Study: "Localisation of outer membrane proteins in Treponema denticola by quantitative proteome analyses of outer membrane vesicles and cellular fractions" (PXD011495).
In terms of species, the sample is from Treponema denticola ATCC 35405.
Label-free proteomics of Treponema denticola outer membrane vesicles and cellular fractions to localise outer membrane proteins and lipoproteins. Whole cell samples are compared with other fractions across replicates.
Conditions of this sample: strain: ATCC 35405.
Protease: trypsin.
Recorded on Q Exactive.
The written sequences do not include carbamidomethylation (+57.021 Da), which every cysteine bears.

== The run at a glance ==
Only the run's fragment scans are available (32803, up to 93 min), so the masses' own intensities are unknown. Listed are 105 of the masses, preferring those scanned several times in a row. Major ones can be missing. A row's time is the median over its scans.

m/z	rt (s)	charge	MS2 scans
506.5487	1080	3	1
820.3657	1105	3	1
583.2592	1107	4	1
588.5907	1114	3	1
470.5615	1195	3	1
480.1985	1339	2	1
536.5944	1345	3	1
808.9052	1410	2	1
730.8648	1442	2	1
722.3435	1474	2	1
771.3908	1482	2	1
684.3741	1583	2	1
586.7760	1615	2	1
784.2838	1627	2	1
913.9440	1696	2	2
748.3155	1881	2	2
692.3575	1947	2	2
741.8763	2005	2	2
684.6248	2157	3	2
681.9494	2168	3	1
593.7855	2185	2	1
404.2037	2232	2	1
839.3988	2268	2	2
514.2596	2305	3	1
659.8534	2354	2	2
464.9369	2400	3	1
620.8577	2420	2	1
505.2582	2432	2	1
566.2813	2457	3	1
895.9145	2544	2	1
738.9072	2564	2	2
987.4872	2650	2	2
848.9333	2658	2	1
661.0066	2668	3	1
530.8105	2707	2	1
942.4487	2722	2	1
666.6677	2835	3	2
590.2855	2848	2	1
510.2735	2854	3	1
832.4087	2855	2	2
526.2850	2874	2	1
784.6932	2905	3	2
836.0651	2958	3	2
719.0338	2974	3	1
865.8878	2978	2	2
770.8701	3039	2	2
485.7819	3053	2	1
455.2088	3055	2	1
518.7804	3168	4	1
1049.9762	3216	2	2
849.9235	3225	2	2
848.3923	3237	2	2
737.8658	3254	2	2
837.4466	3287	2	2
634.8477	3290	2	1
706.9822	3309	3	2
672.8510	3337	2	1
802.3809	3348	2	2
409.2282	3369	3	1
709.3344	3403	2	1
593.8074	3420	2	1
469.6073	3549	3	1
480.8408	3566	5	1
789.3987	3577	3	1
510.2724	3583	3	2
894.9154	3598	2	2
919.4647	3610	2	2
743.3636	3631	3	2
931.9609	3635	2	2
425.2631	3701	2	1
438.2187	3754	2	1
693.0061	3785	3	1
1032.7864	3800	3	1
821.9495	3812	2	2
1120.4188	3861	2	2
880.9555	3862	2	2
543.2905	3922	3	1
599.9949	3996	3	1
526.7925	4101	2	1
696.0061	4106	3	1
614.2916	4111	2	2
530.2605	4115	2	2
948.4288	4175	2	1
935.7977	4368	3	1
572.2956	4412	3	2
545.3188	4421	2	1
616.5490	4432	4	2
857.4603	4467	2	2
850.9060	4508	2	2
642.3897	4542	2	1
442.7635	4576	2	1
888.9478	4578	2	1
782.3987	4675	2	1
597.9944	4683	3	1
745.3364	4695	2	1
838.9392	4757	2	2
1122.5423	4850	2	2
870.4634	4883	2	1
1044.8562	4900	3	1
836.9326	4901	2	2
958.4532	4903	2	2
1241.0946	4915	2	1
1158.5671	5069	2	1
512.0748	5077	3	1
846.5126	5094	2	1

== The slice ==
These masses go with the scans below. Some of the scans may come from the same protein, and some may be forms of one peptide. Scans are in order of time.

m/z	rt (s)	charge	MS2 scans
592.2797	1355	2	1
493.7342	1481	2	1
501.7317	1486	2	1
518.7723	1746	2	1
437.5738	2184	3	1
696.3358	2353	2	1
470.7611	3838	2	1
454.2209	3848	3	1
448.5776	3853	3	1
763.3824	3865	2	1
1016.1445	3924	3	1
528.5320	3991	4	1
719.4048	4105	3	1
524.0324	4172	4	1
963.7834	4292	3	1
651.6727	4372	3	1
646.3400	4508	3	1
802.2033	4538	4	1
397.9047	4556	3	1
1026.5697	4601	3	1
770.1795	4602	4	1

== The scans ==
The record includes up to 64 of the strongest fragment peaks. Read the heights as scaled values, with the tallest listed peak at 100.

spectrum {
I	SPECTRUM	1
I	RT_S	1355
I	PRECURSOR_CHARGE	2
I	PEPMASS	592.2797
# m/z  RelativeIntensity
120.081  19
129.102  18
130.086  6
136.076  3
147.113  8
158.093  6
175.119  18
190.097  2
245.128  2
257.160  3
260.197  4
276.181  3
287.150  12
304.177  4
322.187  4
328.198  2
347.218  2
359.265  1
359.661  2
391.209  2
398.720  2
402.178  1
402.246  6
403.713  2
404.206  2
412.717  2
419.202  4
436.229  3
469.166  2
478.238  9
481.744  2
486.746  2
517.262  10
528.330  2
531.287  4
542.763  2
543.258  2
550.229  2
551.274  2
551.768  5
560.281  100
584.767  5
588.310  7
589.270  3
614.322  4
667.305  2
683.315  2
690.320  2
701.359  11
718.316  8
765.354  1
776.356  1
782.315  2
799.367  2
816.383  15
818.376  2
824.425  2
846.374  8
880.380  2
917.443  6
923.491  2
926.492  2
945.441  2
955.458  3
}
Peptide: FRDSM(ox)EQVR, 0.99
Source protein: Glycine--tRNA ligase (glyQS, Q73RR5)
Peak annotations:
mz,ion
120.08,imm(F)
158.09,y1-NH3
175.12,y1
257.16,y2-NH3
276.18,a2
287.15,b2-NH3
304.18,b2
391.21,a3
402.18,b3-NH3
402.25,y3
419.20,b3
531.29,y4
560.28,parent-CH4SO++
589.27,b5-CH4SO
614.32,y5-CH4SO
701.36,y6-CH4SO
718.32,b6-CH4SO
765.35,y6
782.32,b6
816.38,y7-CH4SO
846.37,b7-CH4SO
880.38,y7
945.44,b8-CH4SO

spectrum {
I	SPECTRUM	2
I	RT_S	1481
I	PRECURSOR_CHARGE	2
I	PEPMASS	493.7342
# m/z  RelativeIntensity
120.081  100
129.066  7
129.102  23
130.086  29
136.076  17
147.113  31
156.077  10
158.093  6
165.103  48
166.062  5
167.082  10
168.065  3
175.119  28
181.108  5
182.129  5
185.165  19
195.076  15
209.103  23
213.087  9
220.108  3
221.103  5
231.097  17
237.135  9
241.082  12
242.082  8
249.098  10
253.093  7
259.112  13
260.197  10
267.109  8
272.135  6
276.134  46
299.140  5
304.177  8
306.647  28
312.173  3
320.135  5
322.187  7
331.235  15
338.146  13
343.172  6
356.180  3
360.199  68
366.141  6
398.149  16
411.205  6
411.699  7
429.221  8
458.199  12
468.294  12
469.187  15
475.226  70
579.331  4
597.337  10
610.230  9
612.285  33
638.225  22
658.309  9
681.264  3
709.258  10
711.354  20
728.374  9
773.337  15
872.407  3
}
Peptide: EEMEHALK, 0.99
Source protein: Ferritin (TDE_0449, Q73QJ4)
Peak annotations:
mz,ion
129.10,y1-H2O
130.09,y1-NH3
147.11,y1
231.10,a2
241.08,b2-H2O
260.20,y2
320.14,int. EHA-H2O
322.19,int. HAL
331.24,y3
338.15,int. EHA
356.18,y6-NH3++
398.15,int. MEH
468.29,y4
469.19,int. MEHA
579.33,y5-H2O
597.34,y5
638.23,b5-H2O
709.26,b6-H2O
711.35,y6-NH3
728.37,y6

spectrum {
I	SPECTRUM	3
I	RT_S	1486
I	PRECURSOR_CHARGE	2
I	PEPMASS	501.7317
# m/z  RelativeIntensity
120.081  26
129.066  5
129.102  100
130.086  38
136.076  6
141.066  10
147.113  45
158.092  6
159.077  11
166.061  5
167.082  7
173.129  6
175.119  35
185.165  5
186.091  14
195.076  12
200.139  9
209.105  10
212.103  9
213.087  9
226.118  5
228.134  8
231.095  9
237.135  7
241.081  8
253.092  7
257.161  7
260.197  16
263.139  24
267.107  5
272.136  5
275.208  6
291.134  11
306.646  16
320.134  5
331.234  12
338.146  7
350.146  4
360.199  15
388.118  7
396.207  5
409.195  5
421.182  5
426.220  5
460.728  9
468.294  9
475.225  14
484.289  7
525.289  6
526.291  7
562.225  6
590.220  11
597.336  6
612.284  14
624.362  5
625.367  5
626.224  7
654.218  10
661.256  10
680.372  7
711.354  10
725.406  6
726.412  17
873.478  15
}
Compared with scan 2, the neutral mass is about 16.00 Da heavier. Shared peaks include that scan's y1, y2, y3, y4 and y5.
Peptide: EEM(ox)EHALK, 0.99
Source protein: Ferritin (TDE_0449, Q73QJ4)
Peak annotations:
mz,ion
129.10,y1-H2O
130.09,y1-NH3
147.11,y1
231.10,a2
241.08,b2-H2O
260.20,y2
320.13,int. EHA-H2O
331.23,y3
338.15,int. EHA
388.12,b3-H2O
468.29,y4
597.34,y5
654.22,b5-H2O
680.37,y6-CH4SO

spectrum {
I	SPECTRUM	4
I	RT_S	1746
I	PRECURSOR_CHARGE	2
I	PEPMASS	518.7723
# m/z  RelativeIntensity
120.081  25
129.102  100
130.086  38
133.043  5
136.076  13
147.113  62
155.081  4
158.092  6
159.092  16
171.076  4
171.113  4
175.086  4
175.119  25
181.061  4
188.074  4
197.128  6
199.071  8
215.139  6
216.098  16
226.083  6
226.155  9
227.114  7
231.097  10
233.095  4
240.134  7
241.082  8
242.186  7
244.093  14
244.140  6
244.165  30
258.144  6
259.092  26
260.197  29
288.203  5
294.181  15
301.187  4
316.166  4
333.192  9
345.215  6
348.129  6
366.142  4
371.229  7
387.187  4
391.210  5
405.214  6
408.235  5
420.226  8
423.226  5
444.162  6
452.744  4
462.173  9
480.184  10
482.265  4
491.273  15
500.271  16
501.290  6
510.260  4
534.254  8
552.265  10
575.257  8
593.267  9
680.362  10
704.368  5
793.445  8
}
Peptide: NELKEEFK, 0.90
Source protein: Glycine--tRNA ligase (glyQS, Q73RR5)
Peak annotations:
mz,ion
120.08,imm(F)
129.10,y1-H2O
130.09,y1-NH3
147.11,y1
216.10,a2
226.08,b2-H2O
244.09,b2
294.18,y2
371.23,int. ELK
387.19,int. KEE
405.21,y3-H2O
423.23,y3
452.74,y7-H2O++
500.27,int. ELKE
510.26,parent-NH3++
534.25,y4-H2O
552.27,y4
680.36,y5
793.45,y6

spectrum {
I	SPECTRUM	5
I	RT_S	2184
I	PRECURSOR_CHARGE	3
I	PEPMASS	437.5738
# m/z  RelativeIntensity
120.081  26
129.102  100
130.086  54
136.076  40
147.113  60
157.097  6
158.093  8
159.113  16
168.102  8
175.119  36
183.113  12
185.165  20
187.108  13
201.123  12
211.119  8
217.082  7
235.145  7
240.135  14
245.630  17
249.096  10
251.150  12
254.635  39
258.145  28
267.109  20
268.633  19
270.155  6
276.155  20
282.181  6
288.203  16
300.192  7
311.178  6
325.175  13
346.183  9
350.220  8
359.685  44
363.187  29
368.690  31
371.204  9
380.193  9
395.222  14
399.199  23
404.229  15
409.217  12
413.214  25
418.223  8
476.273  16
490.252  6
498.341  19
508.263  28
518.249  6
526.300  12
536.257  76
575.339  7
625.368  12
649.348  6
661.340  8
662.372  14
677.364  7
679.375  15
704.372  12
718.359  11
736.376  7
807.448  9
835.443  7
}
Peptide: FKTMLVDTVEK, 0.40; alternatively FKTMLDVTVEK, 0.10; alternatively something else, 0.50
Two adjacent residues could be the other way round.
Source protein: ABC transporter, ATP-binding/permease protein (TDE_0274, Q73R19), if the peptide is right
Peak annotations (best match):
mz,ion
120.08,imm(F)
129.10,y1-H2O
130.09,y1-NH3
147.11,y1
245.63,b4-H2O++
254.64,b4++
258.15,y2-H2O
276.16,y2
311.18,b5++
346.18,int. TML
409.22,b7-H2O++
418.22,b7++
476.27,y4
490.25,b4-H2O
508.26,b4
807.45,a7
835.44,b7

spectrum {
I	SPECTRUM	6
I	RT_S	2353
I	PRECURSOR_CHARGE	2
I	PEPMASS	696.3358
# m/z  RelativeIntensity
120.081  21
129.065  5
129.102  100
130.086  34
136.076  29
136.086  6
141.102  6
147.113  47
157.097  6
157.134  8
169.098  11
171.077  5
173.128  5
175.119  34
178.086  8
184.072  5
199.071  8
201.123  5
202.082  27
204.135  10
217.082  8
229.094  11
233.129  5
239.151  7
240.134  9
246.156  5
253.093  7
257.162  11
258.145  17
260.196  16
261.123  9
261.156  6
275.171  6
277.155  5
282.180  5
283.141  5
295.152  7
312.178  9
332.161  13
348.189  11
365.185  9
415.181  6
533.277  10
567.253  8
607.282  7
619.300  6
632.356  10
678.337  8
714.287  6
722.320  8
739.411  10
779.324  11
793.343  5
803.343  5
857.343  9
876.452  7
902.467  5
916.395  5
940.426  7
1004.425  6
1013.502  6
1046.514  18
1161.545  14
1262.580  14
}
Peptide: no reliable match

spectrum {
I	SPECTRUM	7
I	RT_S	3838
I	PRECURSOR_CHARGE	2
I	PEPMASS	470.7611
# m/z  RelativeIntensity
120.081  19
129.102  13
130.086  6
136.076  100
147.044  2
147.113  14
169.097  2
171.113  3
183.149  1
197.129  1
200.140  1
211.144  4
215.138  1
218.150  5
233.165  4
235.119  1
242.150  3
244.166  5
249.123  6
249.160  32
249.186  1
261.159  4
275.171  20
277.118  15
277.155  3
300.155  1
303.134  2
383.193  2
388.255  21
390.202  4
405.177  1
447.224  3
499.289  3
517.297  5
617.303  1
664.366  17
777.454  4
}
Peptide: YLFEIGAK, 0.99
Source protein: Ferritin (TDE_0449, Q73QJ4)
Peak annotations:
mz,ion
120.08,imm(F)
129.10,y1-H2O
130.09,y1-NH3
136.08,imm(Y)
147.11,y1
171.11,int. IG
200.14,y2-H2O
218.15,y2
233.17,int. LF-CO
242.15,int. IGA
249.12,int. FE-CO
249.16,a2
261.16,int. LF
275.17,y3
277.12,int. FE
277.16,b2
300.16,int. EIG
388.26,y4
390.20,int. LFE
447.22,int. FEIG
499.29,y5-H2O
517.30,y5
664.37,y6
777.45,y7

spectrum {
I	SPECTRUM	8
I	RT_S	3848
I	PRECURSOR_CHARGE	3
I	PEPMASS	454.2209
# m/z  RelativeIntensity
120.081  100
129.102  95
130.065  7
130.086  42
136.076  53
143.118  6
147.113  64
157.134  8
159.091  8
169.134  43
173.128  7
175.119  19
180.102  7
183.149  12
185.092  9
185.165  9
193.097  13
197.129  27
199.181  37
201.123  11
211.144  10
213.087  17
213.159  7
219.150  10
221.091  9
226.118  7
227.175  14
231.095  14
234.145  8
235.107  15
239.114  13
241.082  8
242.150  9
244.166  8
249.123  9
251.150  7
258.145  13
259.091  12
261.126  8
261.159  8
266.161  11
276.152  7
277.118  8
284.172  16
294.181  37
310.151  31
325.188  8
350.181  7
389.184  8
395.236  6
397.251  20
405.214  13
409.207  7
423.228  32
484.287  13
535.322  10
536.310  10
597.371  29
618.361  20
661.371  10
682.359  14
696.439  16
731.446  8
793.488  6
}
Peptide: not identified

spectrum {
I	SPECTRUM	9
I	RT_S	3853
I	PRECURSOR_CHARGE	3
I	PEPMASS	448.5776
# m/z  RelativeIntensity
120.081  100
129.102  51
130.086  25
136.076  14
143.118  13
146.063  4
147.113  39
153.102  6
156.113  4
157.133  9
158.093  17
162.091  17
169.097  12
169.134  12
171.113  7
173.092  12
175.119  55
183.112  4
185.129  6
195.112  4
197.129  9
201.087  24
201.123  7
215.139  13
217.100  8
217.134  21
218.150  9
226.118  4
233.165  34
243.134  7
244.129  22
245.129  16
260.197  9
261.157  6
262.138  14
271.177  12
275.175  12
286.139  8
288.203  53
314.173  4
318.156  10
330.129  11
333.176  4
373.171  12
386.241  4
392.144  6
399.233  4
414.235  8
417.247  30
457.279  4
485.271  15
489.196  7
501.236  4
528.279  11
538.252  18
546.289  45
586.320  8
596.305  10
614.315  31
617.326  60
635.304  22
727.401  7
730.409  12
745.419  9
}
Peptide: KDGLAELAEEIR, 0.99
Source protein: Glycine--tRNA ligase (glyQS, Q73RR5)
Peak annotations:
mz,ion
158.09,y1-NH3
175.12,y1
226.12,b2-H2O
244.13,b2
271.18,y2-NH3
286.14,int. DGL
288.20,y2
314.17,int. LAE
330.13,int. AEE
386.24,a4
399.23,y3-H2O
414.24,b4
417.25,y3
457.28,a5
485.27,b5
528.28,y4-H2O
546.29,y4
586.32,a6
596.31,b6-H2O
614.32,b6
617.33,y5
727.40,b7
730.41,y6

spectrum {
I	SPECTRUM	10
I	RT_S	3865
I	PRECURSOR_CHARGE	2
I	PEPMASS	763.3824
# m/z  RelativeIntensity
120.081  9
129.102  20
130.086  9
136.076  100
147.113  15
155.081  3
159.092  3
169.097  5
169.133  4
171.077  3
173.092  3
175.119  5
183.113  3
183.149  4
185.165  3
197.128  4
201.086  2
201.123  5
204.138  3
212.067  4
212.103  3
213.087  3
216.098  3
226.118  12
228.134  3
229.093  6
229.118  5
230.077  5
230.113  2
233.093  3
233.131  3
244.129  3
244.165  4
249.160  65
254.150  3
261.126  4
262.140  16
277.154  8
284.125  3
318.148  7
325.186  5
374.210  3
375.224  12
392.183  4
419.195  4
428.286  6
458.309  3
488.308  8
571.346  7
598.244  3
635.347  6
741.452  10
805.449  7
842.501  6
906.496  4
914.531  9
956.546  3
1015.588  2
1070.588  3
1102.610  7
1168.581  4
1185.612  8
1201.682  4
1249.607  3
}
Peptide: YIDNNTGLM(ox)ILDK, 0.99
Source protein: Ferritin (TDE_0449, Q73QJ4)
Peak annotations:
mz,ion
129.10,y1-H2O
130.09,y1-NH3
136.08,imm(Y)
147.11,y1
201.12,int. ID-CO
216.10,int. NT
229.09,int. NN
229.12,int. ID
230.08,int. DN
233.13,int. LM(ox)-CO
244.13,y2-H2O
249.16,a2
261.13,int. LM(ox)
262.14,y2
277.15,b2
318.15,int. GLM(ox)
374.21,int. LM(ox)I
375.22,y3
392.18,b3
419.20,int. TGLM(ox)
488.31,y4
571.35,y5-CH4SO
635.35,y5
741.45,y7-CH4SO
805.45,y7
842.50,y8-CH4SO
906.50,y8
956.55,y9-CH4SO
1070.59,y10-CH4SO
1185.61,y11-CH4SO
1249.61,y11

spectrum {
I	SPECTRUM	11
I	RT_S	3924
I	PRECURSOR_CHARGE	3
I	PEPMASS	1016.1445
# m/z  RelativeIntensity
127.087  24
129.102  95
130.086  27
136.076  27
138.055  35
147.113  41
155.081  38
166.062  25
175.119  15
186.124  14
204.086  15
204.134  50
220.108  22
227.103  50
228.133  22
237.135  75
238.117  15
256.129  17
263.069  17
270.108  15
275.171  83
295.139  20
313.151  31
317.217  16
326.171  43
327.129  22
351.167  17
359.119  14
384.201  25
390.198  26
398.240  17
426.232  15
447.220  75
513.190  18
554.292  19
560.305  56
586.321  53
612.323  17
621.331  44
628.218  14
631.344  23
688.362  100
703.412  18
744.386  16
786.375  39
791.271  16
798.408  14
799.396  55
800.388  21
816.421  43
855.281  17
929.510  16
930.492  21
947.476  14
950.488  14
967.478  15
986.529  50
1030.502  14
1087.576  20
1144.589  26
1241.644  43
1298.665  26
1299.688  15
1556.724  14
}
Peptide: RQDEVGTPFCVTVDYDSKEDNTVTLR isolated at M+2, 0.60; alternatively something else, 0.40
Source protein: Glycine--tRNA ligase (glyQS, Q73RR5), if the peptide is right
Peak annotations:
mz,ion
136.08,imm(Y)
175.12,y1
186.12,y3-H2O++
703.41,y6
786.38,b7
947.48,y8
1030.50,b9
1144.59,y10-H2O

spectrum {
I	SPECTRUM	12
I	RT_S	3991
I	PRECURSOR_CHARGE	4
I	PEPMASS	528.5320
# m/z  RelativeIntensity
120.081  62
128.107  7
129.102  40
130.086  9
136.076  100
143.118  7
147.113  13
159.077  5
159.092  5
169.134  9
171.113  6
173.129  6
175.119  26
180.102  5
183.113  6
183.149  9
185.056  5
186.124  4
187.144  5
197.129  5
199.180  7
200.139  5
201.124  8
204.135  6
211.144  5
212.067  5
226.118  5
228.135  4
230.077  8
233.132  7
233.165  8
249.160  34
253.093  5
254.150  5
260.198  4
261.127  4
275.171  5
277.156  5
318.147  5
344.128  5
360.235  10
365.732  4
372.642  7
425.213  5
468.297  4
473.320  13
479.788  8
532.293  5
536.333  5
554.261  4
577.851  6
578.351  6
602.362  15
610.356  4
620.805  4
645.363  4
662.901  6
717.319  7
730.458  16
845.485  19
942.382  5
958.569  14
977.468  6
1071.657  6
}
Peptide: YIDNNTGLM(ox)ILDKELGKR isolated at M+2, 0.98
Source protein: Ferritin (TDE_0449, Q73QJ4)
Peak annotations:
mz,ion
136.08,imm(Y)
143.12,int. GL-CO
159.08,int. TG
171.11,int. GL
175.12,y1
186.12,int. GK
230.08,int. DN
233.13,int. LM(ox)-CO
249.16,a2
261.13,int. LM(ox)
277.16,b2
318.15,int. GLM(ox)
360.24,y3
365.73,y6++
473.32,y4
479.79,y8++
536.33,y9++
602.36,y5
730.46,y6
845.49,y7
958.57,y8
1071.66,y9

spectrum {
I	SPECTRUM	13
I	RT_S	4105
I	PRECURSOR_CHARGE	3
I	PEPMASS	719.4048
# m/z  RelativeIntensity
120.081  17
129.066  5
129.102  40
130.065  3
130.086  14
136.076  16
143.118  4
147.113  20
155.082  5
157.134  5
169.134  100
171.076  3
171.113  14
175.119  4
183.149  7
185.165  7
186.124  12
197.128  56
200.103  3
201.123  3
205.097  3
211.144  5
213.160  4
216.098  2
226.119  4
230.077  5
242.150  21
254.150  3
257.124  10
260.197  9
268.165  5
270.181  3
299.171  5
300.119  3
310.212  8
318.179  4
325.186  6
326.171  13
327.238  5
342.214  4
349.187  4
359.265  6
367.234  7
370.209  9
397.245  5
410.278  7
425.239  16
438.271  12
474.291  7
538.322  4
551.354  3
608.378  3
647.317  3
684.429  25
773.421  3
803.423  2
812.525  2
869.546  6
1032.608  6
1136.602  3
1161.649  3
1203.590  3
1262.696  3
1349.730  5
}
Peptide: PVLGAIGAQSTEYGKPIDVIK, 0.99
Source protein: Ferritin (TDE_0449, Q73QJ4)
Peak annotations:
mz,ion
129.07,int. GA
129.10,y1-H2O
130.09,y1-NH3
136.08,imm(Y)
143.12,int. LG-CO
147.11,y1
169.13,a2
171.11,int. LG
183.15,int. PI-CO
185.17,int. VL-CO
186.12,int. GK
197.13,b2
200.10,int. AQ
211.14,int. PI
213.16,int. VL
216.10,int. QS
242.15,int. LGA
257.12,int. GAQ
260.20,y2
270.18,int. VLG
299.17,int. GAIG
310.21,b3
326.17,int. PID
349.19,int. YGK
359.27,y3
367.23,b4
370.21,int. IGAQ
410.28,a5
425.24,int. PIDV
438.27,b5
474.29,y4
538.32,int. PIDVI
551.35,b6
608.38,b7
684.43,y6
803.42,y15++
812.53,y7
869.55,y8
1032.61,y9
1161.65,y10
1262.70,y11
1349.73,y12

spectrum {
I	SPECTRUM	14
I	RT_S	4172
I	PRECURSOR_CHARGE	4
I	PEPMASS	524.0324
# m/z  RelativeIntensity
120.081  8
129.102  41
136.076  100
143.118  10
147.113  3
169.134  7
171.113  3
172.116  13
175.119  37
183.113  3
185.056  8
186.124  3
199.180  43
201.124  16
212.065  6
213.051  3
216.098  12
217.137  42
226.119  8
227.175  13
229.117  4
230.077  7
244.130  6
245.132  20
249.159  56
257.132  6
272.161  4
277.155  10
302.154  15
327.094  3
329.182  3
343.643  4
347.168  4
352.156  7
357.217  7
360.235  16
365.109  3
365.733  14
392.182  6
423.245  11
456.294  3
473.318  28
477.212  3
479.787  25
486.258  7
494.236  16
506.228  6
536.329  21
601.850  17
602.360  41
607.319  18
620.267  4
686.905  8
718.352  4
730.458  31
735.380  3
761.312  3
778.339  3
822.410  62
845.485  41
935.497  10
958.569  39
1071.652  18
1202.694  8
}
Compared with scan 10, this peptide measures about 567.35 Da heavier. The peaks in common include that scan's b2 and b3. Moved by the same mass: scan 10's y5 to 1202.69 (y10 here).
Peptide: YIDNNTGLMILDKELGKR, 0.99
Source protein: Ferritin (TDE_0449, Q73QJ4)
Peak annotations:
mz,ion
136.08,imm(Y)
143.12,int. GL-CO
171.11,int. GL
175.12,y1
186.12,int. GK
199.18,int. IL-CO
201.12,int. ID-CO
216.10,int. NT
217.14,int. LM-CO
227.18,int. IL
229.12,int. ID
230.08,int. DN
244.13,int. DK
245.13,int. LM
249.16,a2
272.16,int. TGL
277.16,b2
302.15,int. GLM
357.22,y6-NH3++
360.24,y3
365.73,y6++
392.18,b3
423.25,y7++
456.29,y4-NH3
473.32,y4
479.79,y8++
486.26,int. LDKE
506.23,b4
536.33,y9++
601.85,y10++
602.36,y5
620.27,b5
686.91,y12++
730.46,y6
761.31,b7-NH3
778.34,b7
845.49,y7
958.57,y8
1071.65,y9
1202.69,y10

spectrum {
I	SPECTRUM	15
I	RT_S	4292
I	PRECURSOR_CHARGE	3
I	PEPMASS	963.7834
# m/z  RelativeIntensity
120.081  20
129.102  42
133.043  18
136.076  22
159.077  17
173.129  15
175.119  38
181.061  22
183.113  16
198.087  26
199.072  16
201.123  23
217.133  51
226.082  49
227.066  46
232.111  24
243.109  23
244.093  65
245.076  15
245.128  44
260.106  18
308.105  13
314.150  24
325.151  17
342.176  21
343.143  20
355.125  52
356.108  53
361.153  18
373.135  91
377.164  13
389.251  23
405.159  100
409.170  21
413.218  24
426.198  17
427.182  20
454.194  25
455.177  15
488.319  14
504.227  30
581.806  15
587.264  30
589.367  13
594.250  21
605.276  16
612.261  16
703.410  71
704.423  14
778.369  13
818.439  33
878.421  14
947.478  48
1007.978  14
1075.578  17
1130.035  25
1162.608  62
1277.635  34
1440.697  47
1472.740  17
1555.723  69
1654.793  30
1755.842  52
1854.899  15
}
Peptide: QDEVGTPFCVTVDYDSKEDNTVTLR isolated at M+1, 0.99
Source protein: Glycine--tRNA ligase (glyQS, Q73RR5)
Peak annotations:
mz,ion
120.08,imm(F)
133.04,imm(C(cam))
136.08,imm(Y)
159.08,int. GT
173.13,int. VT-CO
175.12,y1
183.11,int. VT-H2O
201.12,int. VT
217.13,int. PF-CO
226.08,b2-H2O
227.07,b2-NH3
232.11,int. CV-CO
244.09,b2
245.08,int. DE
245.13,int. PF
260.11,int. CV
308.11,int. FC
343.14,int. CVT-H2O
355.13,b3-H2O
356.11,b3-NH3
361.15,int. CVT
373.14,b3
389.25,y3
405.16,int. PFC
454.19,b4-H2O
455.18,b4-NH3
488.32,y4
504.23,int. PFCV
581.81,y10++
589.37,y5
605.28,int. PFCVT
612.26,b6-H2O
703.41,y6
778.37,y13++
818.44,y7
878.42,y15++
947.48,y8
1007.98,y17++
1075.58,y9
1130.04,y19++
1162.61,y10
1277.64,y11
1440.70,y12
1555.72,y13
1654.79,y14
1755.84,y15
1854.90,y16

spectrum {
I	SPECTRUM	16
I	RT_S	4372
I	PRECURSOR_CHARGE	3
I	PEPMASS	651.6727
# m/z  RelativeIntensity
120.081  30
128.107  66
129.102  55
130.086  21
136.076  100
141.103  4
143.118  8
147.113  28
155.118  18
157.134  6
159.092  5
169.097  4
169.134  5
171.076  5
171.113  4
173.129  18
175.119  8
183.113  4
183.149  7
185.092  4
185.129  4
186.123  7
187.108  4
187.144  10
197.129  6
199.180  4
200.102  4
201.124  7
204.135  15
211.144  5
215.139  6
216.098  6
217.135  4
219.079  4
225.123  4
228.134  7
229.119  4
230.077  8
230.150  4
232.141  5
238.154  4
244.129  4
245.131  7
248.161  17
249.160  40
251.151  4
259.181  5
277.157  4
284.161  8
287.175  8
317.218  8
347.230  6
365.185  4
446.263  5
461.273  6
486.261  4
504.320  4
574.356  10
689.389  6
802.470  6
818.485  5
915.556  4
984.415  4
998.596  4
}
Compared with scan 10, this peptide measures about 427.25 Da heavier. Shared peaks include that scan's b2 and y1. Shifted by that mass: that scan's y2 to 689.39 (y6 here), y3 to 802.47 (y7 here), y4 to 915.56 (y8 here).
Peptide: YIDNNTGLM(ox)ILDKELGK, 0.99
Source protein: Ferritin (TDE_0449, Q73QJ4)
Peak annotations:
mz,ion
129.10,y1-H2O
130.09,y1-NH3
136.08,imm(Y)
147.11,y1
186.12,y2-H2O
187.11,y2-NH3
204.14,y2
249.16,a2
277.16,b2
317.22,y3
446.26,y4
486.26,int. LDKE
574.36,y5
689.39,y6
802.47,y7
915.56,y8
998.60,y9-CH4SO

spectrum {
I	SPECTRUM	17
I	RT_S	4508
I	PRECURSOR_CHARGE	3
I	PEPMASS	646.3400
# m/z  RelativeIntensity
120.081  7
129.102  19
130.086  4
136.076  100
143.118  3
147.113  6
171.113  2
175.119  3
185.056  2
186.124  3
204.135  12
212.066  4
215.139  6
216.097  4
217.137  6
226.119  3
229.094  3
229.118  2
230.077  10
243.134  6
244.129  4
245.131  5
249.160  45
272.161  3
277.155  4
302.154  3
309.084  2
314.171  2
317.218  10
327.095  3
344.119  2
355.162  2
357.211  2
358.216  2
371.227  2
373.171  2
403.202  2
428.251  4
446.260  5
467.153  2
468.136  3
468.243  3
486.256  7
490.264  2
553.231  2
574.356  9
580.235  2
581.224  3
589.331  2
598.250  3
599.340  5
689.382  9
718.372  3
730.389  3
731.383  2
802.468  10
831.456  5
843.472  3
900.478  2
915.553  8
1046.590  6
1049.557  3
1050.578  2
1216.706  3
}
Relative to scan 16, this peptide measures about 16.00 Da lighter. Shared peaks include that scan's y1, y2, y3, y4, y5, y6, y7 and y8.
Peptide: YIDNNTGLMILDKELGK, 0.99
Source protein: Ferritin (TDE_0449, Q73QJ4)
Peak annotations:
mz,ion
129.10,y1-H2O
130.09,y1-NH3
136.08,imm(Y)
143.12,int. GL-CO
147.11,y1
171.11,int. GL
186.12,y2-H2O
204.14,y2
215.14,int. EL-CO
216.10,int. NT
217.14,int. LM-CO
229.09,int. NN
229.12,int. ID
230.08,int. DN
243.13,int. EL
244.13,int. DK
245.13,int. LM
249.16,a2
272.16,int. TGL
277.16,b2
302.15,int. GLM
317.22,y3
344.12,int. DNN
355.16,int. DKE-H2O
357.21,int. LDK
358.22,int. LMI
371.23,int. KEL
373.17,int. DKE
403.20,int. TGLM
428.25,y4-H2O
446.26,y4
486.26,int. LDKE
574.36,y5
689.38,y6
802.47,y7
915.55,y8
1046.59,y9
1216.71,y11

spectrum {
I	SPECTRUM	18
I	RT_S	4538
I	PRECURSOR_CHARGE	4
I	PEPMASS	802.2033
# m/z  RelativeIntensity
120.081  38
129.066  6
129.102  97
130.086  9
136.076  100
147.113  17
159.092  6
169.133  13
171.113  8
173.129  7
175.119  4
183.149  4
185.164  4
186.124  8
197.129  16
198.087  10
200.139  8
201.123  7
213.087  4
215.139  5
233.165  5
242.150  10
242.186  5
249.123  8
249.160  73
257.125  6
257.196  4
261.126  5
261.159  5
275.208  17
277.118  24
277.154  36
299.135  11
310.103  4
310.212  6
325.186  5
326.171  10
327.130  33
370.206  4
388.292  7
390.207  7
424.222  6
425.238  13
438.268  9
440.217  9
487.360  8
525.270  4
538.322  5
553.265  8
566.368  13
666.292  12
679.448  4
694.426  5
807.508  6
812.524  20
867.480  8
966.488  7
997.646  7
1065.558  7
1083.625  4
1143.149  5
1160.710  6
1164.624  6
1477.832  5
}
Peptide: YLFEIGAKPVLGAIGAQSTEYGKPIDVIKK, 0.90
Source protein: Ferritin (TDE_0449, Q73QJ4)
Peak annotations:
mz,ion
120.08,imm(F)
129.07,int. GA
129.10,y1-H2O
130.09,y1-NH3
136.08,imm(Y)
147.11,y1
169.13,int. PV-CO
171.11,int. IG
186.12,int. GK
197.13,int. PV
200.14,int. AK
233.17,int. LF-CO
242.15,int. IGA
242.19,int. IK
249.12,int. FE-CO
249.16,a2
257.13,int. GAQ
257.20,y2-H2O
261.16,int. LF
275.21,y2
277.12,int. FE
277.15,b2
310.21,int. PVL
326.17,int. PID
370.21,int. IGAQ
388.29,y3
424.22,b3
425.24,int. PIDV
438.27,int. PVLGA
487.36,y4
525.27,a4
538.32,int. PIDVI
553.27,b4
812.52,y7
867.48,y16++
997.65,y9
1160.71,y10
1477.83,y13

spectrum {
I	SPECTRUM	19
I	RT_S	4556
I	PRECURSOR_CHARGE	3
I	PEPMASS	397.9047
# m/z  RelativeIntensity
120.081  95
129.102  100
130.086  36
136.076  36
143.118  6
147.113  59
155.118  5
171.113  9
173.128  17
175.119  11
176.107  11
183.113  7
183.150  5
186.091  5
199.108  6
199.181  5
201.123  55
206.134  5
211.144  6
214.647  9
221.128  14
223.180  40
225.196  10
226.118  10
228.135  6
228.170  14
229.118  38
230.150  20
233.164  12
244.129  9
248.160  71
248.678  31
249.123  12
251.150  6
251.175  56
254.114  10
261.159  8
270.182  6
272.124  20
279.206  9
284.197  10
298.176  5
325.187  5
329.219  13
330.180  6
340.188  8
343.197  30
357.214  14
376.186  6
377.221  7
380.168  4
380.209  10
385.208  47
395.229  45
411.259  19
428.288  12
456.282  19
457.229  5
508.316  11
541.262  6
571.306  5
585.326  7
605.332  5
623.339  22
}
Peptide: VKDILDLFTK, 0.99
Source protein: Uncharacterized protein (TDE_1529, Q73MH9)
Peak annotations:
mz,ion
120.08,imm(F)
129.10,y1-H2O
130.09,y1-NH3
147.11,y1
211.14,b2-NH3
228.17,b2
230.15,y2-H2O
248.16,y2
325.19,b3-H2O
343.20,b3
357.21,int. KDI
376.19,int. DLF
377.22,y3-H2O
395.23,y3
428.29,a4
456.28,b4
457.23,int. DILD
508.32,y4
605.33,y5-H2O
623.34,y5

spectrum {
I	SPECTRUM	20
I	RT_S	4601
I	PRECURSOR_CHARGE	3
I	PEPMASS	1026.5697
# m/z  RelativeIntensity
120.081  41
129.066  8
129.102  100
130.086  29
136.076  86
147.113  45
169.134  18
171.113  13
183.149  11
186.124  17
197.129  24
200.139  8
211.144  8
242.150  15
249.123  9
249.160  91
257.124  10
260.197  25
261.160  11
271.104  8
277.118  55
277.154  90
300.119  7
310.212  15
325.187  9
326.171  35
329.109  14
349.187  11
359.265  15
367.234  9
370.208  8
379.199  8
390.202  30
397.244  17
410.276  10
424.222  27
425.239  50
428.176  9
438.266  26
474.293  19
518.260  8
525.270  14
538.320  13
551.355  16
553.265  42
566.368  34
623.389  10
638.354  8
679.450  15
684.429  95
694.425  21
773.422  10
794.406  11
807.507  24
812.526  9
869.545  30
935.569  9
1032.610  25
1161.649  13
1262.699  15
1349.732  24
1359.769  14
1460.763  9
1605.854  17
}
Against scan 18, the neutral mass is about 128.10 Da lighter. Shared peaks include scan 18's b2, b3, b4 and y1. Shifted by that mass: scan 18's y3 to 260.20 (y2 here), y4 to 359.27 (y3 here), y7 to 684.43 (y6 here), y9 to 869.55 (y8 here), y10 to 1032.61 (y9 here).
Peptide: YLFEIGAKPVLGAIGAQSTEYGKPIDVIK, 0.99
Source protein: Ferritin (TDE_0449, Q73QJ4)
Peak annotations:
mz,ion
120.08,imm(F)
129.07,int. GA
129.10,y1-H2O
130.09,y1-NH3
136.08,imm(Y)
147.11,y1
169.13,int. PV-CO
171.11,int. IG
183.15,int. PI-CO
186.12,int. GK
197.13,int. PV
200.14,int. AK
211.14,int. PI
242.15,int. IGA
249.12,int. FE-CO
249.16,a2
257.12,int. GAQ
260.20,y2
261.16,int. LF
277.12,int. FE
277.15,b2
310.21,int. PVL
326.17,int. PID
349.19,int. YGK
359.27,y3
367.23,int. PVLG
370.21,int. IGAQ
390.20,int. LFE
424.22,b3
425.24,int. PIDV
474.29,y4
525.27,a4
538.32,int. PIDVI
551.36,int. PVLGAI
553.27,b4
684.43,y6
794.41,b7
812.53,y7
869.55,y8
1032.61,y9
1161.65,y10
1262.70,y11
1349.73,y12
1359.77,b13
1460.76,y13-NH3
1605.85,y15

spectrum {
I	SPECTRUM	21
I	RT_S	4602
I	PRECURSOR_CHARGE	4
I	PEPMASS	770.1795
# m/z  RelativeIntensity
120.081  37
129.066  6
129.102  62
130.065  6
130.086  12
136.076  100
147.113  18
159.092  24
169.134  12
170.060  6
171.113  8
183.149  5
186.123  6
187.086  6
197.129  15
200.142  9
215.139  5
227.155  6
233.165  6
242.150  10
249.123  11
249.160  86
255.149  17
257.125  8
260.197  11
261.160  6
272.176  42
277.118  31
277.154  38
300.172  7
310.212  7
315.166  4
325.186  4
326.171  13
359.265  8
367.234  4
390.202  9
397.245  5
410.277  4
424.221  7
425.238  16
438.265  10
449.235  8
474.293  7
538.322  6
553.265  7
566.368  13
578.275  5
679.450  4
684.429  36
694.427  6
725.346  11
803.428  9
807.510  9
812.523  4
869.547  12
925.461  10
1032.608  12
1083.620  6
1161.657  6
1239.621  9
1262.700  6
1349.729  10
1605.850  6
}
The same neutral mass as scan 20, in a different charge state and at about the same time. Shared peaks include scan 20's y6, y7, y8, y9, y10, y11, y12 and y15.
Peptide: YLFEIGAKPVLGAIGAQSTEYGKPIDVIK, 0.99
Source protein: Ferritin (TDE_0449, Q73QJ4)
Peak annotations:
mz,ion
120.08,imm(F)
129.07,int. GA
129.10,y1-H2O
130.09,y1-NH3
136.08,imm(Y)
147.11,y1
169.13,int. PV-CO
171.11,int. IG
186.12,int. GK
197.13,int. PV
233.17,int. LF-CO
242.15,int. IGA
249.12,int. FE-CO
249.16,a2
257.13,int. GAQ
260.20,y2
261.16,int. LF
277.12,int. FE
277.15,b2
310.21,int. PVL
326.17,int. PID
359.27,y3
367.23,int. PVLG
390.20,int. LFE
424.22,b3
425.24,int. PIDV
474.29,y4
538.32,int. PIDVI
553.27,b4
684.43,y6
803.43,y15++
812.52,y7
869.55,y8
1032.61,y9
1161.66,y10
1262.70,y11
1349.73,y12
1605.85,y15

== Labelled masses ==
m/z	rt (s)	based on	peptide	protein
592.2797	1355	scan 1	FRDSM(ox)EQVR	glyQS
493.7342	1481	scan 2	EEMEHALK	Ferritin (Q73QJ4)
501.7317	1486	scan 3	EEM(ox)EHALK	Ferritin (Q73QJ4)
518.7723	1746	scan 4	NELKEEFK	glyQS
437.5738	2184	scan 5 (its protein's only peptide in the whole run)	FKTMLVDTVEK (only a guess)	ABC transporter, ATP-binding/permease protein (Q73R19), if the peptide is right (rests on one peptide)
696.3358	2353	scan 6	unknown	-
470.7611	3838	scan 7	YLFEIGAK	Ferritin (Q73QJ4)
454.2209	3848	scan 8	unknown	-
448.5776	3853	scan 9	KDGLAELAEEIR	glyQS
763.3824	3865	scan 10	YIDNNTGLM(ox)ILDK	Ferritin (Q73QJ4)
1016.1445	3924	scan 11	RQDEVGTPFCVTVDYDSKEDNTVTLR isolated at M+2 (uncertain)	glyQS, if the peptide is right
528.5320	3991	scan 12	YIDNNTGLM(ox)ILDKELGKR isolated at M+2	Ferritin (Q73QJ4)
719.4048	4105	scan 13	PVLGAIGAQSTEYGKPIDVIK	Ferritin (Q73QJ4)
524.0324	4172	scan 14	YIDNNTGLMILDKELGKR	Ferritin (Q73QJ4)
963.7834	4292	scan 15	QDEVGTPFCVTVDYDSKEDNTVTLR isolated at M+1	glyQS
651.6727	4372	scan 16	YIDNNTGLM(ox)ILDKELGK	Ferritin (Q73QJ4)
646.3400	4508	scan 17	YIDNNTGLMILDKELGK	Ferritin (Q73QJ4)
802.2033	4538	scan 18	YLFEIGAKPVLGAIGAQSTEYGKPIDVIKK	Ferritin (Q73QJ4)
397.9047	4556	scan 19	VKDILDLFTK	Uncharacterized protein (Q73MH9)
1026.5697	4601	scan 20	YLFEIGAKPVLGAIGAQSTEYGKPIDVIK	Ferritin (Q73QJ4)
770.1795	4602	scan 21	YLFEIGAKPVLGAIGAQSTEYGKPIDVIK	Ferritin (Q73QJ4)

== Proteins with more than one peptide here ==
- Scans 1, 4, 9 and 15: 4 peptides of Glycine--tRNA ligase (glyQS, Q73RR5). These scans cover residues 362-381 and 397-430 of its 451 residues. Scan 11 may belong here too.
- Scans 2, 3, 7, 10, 12, 13, 14, 16, 17, 18, 20 and 21: 8 peptides of Ferritin (TDE_0449, Q73QJ4). These scans cover residues 48-55, 59-88 and 142-159 of its 160 residues.